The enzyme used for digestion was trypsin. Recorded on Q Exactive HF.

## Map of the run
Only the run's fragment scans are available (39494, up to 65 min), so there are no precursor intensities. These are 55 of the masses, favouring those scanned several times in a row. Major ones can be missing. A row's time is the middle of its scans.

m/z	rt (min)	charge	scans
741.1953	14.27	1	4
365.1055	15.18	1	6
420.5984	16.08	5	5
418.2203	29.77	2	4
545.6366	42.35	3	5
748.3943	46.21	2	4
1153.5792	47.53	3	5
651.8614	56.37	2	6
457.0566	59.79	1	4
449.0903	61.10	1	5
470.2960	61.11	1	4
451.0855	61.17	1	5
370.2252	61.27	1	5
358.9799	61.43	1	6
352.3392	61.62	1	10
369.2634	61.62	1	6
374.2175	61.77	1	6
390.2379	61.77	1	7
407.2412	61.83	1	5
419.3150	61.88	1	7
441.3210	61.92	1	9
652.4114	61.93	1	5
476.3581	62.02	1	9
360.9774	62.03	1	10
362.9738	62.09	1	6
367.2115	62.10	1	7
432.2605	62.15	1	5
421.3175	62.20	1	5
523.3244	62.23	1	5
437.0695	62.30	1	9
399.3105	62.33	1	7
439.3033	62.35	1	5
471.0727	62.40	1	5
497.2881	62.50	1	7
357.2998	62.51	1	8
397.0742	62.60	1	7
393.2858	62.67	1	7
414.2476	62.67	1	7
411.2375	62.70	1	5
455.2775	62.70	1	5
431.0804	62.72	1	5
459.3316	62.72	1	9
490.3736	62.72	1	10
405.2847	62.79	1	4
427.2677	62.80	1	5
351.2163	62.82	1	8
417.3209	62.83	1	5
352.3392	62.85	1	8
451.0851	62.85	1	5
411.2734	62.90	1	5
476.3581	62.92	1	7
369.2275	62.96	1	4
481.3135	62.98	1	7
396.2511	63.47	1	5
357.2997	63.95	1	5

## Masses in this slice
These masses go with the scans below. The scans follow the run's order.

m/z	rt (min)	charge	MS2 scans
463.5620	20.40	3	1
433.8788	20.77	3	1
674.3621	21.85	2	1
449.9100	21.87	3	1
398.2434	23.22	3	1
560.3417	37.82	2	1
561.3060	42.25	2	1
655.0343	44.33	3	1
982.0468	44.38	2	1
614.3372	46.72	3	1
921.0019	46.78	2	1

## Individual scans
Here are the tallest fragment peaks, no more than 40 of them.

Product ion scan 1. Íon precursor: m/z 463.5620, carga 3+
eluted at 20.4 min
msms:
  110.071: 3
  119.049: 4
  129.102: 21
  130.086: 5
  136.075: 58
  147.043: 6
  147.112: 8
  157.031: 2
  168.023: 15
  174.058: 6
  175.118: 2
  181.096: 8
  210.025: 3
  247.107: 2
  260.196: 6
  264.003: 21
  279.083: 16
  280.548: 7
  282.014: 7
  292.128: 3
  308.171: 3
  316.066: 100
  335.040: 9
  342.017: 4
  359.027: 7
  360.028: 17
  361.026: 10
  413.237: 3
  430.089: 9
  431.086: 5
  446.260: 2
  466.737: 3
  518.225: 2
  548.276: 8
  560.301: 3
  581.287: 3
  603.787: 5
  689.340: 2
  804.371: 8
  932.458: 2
Ranked matches: {"AHVVC[+71.0371]PYSNATR": "high, 90%"}
Fragment assignments:
110.071	immonium H
136.075	immonium Y
175.118	y1
308.171	b3
548.276	y5
581.287	b5

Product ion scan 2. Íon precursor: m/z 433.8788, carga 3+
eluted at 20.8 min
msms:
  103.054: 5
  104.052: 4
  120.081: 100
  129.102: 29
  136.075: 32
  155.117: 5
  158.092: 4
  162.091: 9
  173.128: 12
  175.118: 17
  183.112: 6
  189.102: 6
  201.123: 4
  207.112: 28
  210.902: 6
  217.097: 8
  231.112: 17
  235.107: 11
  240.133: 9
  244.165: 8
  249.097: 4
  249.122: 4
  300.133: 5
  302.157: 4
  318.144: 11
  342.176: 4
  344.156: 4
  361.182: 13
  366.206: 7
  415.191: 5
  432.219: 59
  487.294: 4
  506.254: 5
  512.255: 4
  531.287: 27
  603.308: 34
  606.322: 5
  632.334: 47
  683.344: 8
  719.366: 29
Ranked matches: {"EFYEKPTTER": "very high, 99%"}
Fragment assignments:
120.081	immonium F
136.075	immonium Y
158.092	y1-NH3
175.118	y1
249.122	a2
302.157	y5^2
366.206	y6^2
506.254	y4
512.255	y8^2
603.308	y5
Probable second peptide in the scan: FSTVAGER [z=2] - b2 235.107, y3 361.182, y4 432.219, y5 531.287, y6 632.334, y7 719.366

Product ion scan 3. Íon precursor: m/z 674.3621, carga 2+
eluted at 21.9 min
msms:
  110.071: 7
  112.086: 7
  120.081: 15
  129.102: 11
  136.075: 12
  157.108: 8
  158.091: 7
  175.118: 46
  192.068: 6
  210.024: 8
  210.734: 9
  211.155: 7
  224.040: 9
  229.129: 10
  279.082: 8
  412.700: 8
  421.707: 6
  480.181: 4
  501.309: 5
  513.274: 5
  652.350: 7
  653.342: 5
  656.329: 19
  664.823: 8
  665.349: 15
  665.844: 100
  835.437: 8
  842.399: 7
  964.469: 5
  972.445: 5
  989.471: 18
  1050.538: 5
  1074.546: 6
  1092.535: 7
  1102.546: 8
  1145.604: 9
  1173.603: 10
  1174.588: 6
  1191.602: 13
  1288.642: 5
Ranked matches: {"RVQENQSFIAR": "very high, 99%"}
Fragment assignments:
112.086	immonium R-NH3
120.081	immonium F
157.108	y1-H2O
158.091	y1-NH3
175.118	y1
229.129	y2-NH3
412.700	b7-H2O^2
421.707	b7^2
513.274	b4
665.349	precursor-H2O^2
665.844	precursor-NH3^2
835.437	y7
842.399	b7
964.469	y8
972.445	b8-NH3
989.471	b8
1074.546	y9-H2O
1092.535	y9
1102.546	b9
1145.604	a10
1173.603	b10
1174.588	y10-NH3
1191.602	y10

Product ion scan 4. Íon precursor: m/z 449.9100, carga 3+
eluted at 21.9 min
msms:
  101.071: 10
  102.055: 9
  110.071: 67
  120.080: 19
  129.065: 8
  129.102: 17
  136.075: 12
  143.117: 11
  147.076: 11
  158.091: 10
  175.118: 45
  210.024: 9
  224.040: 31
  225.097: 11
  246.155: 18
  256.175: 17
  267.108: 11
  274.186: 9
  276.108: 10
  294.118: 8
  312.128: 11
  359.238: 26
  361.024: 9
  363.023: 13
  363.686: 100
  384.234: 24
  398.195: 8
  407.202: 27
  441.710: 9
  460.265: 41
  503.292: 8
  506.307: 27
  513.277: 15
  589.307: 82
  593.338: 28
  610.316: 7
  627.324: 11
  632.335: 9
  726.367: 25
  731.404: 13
Ranked matches: {"RVQENQSFIAR": "very high, 99%"}
Fragment assignments:
101.071	immonium Q
102.055	immonium E
120.080	b2-NH3^2
158.091	y1-NH3
175.118	y1
246.155	y2
256.175	b2
359.238	y3
384.234	b3
506.307	y4
513.277	b4
593.338	y5
627.324	b5

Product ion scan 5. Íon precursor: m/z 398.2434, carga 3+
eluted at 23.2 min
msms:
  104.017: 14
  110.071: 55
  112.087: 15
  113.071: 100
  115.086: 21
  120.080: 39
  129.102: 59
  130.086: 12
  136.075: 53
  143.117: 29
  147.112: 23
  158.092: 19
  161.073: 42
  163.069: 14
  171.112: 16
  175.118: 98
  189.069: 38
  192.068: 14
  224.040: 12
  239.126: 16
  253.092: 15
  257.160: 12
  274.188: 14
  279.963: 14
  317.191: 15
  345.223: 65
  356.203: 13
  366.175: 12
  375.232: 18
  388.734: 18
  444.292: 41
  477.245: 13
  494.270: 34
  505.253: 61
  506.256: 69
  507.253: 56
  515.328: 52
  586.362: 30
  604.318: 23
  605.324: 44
Ranked matches: {"KLHDIAAVAVR": "very high, 99%"}
Fragment assignments:
110.071	immonium H
112.087	immonium R-NH3
158.092	y1-NH3
175.118	y1
239.126	b4-NH3^2
257.160	y2-NH3
274.188	y2
345.223	y3
366.175	int. LHD
444.292	y4
477.245	b4-NH3
494.270	b4
515.328	y5
586.362	y6

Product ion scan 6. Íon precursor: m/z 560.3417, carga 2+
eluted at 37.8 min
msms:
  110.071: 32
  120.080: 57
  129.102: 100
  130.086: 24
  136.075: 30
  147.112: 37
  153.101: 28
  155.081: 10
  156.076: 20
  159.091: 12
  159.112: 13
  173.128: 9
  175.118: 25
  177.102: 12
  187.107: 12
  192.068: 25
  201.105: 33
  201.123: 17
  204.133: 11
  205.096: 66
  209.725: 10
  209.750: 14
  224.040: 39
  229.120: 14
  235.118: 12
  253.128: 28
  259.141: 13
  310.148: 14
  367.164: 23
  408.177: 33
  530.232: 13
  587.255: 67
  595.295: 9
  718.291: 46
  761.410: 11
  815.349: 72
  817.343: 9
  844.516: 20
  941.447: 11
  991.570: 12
Ranked matches: {"KFTGVIDLVK": "high, 85%", "something unlisted": "very low, 15%"}
Fragment assignments:
120.080	immonium F
129.102	y1-H2O
130.086	y1-NH3
147.112	y1
259.141	b2-NH3
761.410	b7
844.516	y8
991.570	y9

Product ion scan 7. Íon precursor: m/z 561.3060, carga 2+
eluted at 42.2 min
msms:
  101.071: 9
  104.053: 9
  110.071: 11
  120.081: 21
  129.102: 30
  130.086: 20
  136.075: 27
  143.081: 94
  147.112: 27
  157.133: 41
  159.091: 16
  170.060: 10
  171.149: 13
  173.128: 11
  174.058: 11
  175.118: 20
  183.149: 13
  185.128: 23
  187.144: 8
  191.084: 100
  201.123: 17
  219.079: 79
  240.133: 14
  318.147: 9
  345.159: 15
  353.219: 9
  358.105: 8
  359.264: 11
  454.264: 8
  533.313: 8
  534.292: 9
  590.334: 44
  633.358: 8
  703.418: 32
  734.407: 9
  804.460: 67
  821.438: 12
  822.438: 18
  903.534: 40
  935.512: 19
Ranked matches: {"SMVTLGC[+71.0371]LVK": "high, 90%"}
Fragment assignments:
104.053	immonium M
129.102	y1-H2O
130.086	y1-NH3
147.112	y1
173.128	int. VT-CO
191.084	a2
201.123	int. VT
219.079	b2
318.147	b3
345.159	int. LGC[+71.0371]
359.264	y3
533.313	y4
590.334	y5
703.418	y6
804.460	y7
903.534	y8

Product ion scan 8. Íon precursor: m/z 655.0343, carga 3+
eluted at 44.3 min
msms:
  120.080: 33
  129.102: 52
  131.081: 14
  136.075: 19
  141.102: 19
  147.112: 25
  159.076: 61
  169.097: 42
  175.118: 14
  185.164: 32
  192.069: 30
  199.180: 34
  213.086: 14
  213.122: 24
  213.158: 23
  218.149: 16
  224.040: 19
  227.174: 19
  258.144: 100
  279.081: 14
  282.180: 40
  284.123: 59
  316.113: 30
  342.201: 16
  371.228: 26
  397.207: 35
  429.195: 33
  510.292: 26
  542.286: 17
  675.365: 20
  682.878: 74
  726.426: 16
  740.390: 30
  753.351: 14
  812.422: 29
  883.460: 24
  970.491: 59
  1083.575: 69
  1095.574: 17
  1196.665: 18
Ranked matches: {"TGVLIDPAILSAHSQELAK": "very high, 99%"}
Fragment assignments:
129.102	y1-H2O
131.081	a2
141.102	int. PA-CO
147.112	y1
159.076	b2
169.097	int. PA
185.164	int. VL-CO
199.180	int. LI-CO
213.086	int. DP
213.158	int. VL
218.149	y2
227.174	int. LI
258.144	b3
282.180	int. PAI
284.123	int. DPA
342.201	int. LID
371.228	b4
397.207	int. IDPA
542.286	y10^2
675.365	y6
682.878	y13^2
740.390	y14^2
812.422	y7
883.460	y8
970.491	y9
1083.575	y10
1196.665	y11

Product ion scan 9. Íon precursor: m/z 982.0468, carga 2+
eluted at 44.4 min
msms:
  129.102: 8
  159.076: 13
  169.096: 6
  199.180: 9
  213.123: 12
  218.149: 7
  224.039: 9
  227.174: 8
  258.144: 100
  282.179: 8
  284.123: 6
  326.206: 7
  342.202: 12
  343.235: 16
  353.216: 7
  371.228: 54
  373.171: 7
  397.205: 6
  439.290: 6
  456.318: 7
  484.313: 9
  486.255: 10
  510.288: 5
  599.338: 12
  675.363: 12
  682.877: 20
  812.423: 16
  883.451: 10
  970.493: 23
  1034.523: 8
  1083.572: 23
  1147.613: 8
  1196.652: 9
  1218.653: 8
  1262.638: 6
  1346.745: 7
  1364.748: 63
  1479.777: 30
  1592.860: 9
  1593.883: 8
Same neutral mass as scan 8, in a different charge state and at about the same time. Shared peaks include that scan's y2, y6, y7, y8, y9, y10, y11 and y13^2.
Ranked matches: {"TGVLIDPAILSAHSQELAK": "very high, 99%"}
Fragment assignments:
129.102	y1-H2O
159.076	b2
169.096	int. PA
199.180	int. LI-CO
218.149	y2
227.174	int. LI
258.144	b3
282.179	int. PAI
284.123	int. DPA
342.202	int. LID
343.235	a4
353.216	b4-H2O
371.228	b4
397.205	int. IDPA
456.318	a5
484.313	b5
599.338	b6
675.363	y6
682.877	y13^2
812.423	y7
883.451	y8
970.493	y9
1083.572	y10
1196.652	y11
1346.745	y13-H2O
1364.748	y13
1479.777	y14
1592.860	y15

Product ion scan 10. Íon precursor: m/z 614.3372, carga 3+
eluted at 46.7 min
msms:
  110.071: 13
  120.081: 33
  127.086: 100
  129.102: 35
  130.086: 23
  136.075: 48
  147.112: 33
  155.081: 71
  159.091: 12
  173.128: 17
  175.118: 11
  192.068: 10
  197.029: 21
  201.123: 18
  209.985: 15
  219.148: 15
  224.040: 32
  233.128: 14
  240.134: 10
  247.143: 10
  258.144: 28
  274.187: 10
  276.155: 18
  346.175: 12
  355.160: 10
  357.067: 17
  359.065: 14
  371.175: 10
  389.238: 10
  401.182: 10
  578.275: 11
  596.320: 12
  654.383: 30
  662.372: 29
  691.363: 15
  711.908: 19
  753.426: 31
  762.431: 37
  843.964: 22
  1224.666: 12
Ranked matches: {"GPYTVVWDRLPPALEK": "very high, 99%"}
Fragment assignments:
127.086	a2
129.102	y1-H2O
130.086	y1-NH3
136.075	immonium Y
147.112	y1
155.081	b2
159.091	immonium W
173.128	int. TV-CO
201.123	int. TV
258.144	y2-H2O
276.155	y2
389.238	y3
401.182	b4-H2O
654.383	y6
662.372	y11^2
691.363	b12^2
711.908	y12^2
753.426	y13-H2O^2
762.431	y13^2
843.964	y14^2
1224.666	y10

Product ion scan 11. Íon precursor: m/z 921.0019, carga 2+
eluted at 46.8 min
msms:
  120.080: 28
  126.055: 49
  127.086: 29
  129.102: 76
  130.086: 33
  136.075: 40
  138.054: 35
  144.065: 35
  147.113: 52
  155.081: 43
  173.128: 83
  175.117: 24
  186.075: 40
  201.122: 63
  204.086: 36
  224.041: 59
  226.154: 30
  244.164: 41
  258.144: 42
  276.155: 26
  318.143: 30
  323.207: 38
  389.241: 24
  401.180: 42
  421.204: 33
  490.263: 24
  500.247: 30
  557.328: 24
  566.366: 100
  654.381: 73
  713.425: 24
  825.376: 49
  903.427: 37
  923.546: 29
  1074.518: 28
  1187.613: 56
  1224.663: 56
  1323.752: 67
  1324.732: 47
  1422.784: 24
Same neutral mass as scan 10, in a different charge state and at about the same time. Recurring here: that scan's b2, y1, y2, y3, y6 and y10.
Ranked matches: {"GPYTVVWDRLPPALEK": "very high, 99%"}
Fragment assignments:
127.086	a2
129.102	y1-H2O
130.086	y1-NH3
136.075	immonium Y
147.113	y1
155.081	b2
173.128	int. TV-CO
201.122	int. TV
258.144	y2-H2O
276.155	y2
318.143	b3
389.241	y3
401.180	b4-H2O
500.247	b5-H2O
557.328	y5
654.381	y6
1074.518	b9
1187.613	b10
1224.663	y10
1323.752	y11
1422.784	y12

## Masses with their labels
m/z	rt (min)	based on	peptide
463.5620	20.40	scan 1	AHVVC[+71.0371]PYSNATR
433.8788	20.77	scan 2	EFYEKPTTER
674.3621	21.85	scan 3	RVQENQSFIAR
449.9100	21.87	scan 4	RVQENQSFIAR
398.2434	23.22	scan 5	KLHDIAAVAVR
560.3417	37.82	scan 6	KFTGVIDLVK
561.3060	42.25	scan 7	SMVTLGC[+71.0371]LVK
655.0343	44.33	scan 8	TGVLIDPAILSAHSQELAK
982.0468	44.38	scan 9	TGVLIDPAILSAHSQELAK
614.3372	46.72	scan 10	GPYTVVWDRLPPALEK
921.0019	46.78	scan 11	GPYTVVWDRLPPALEK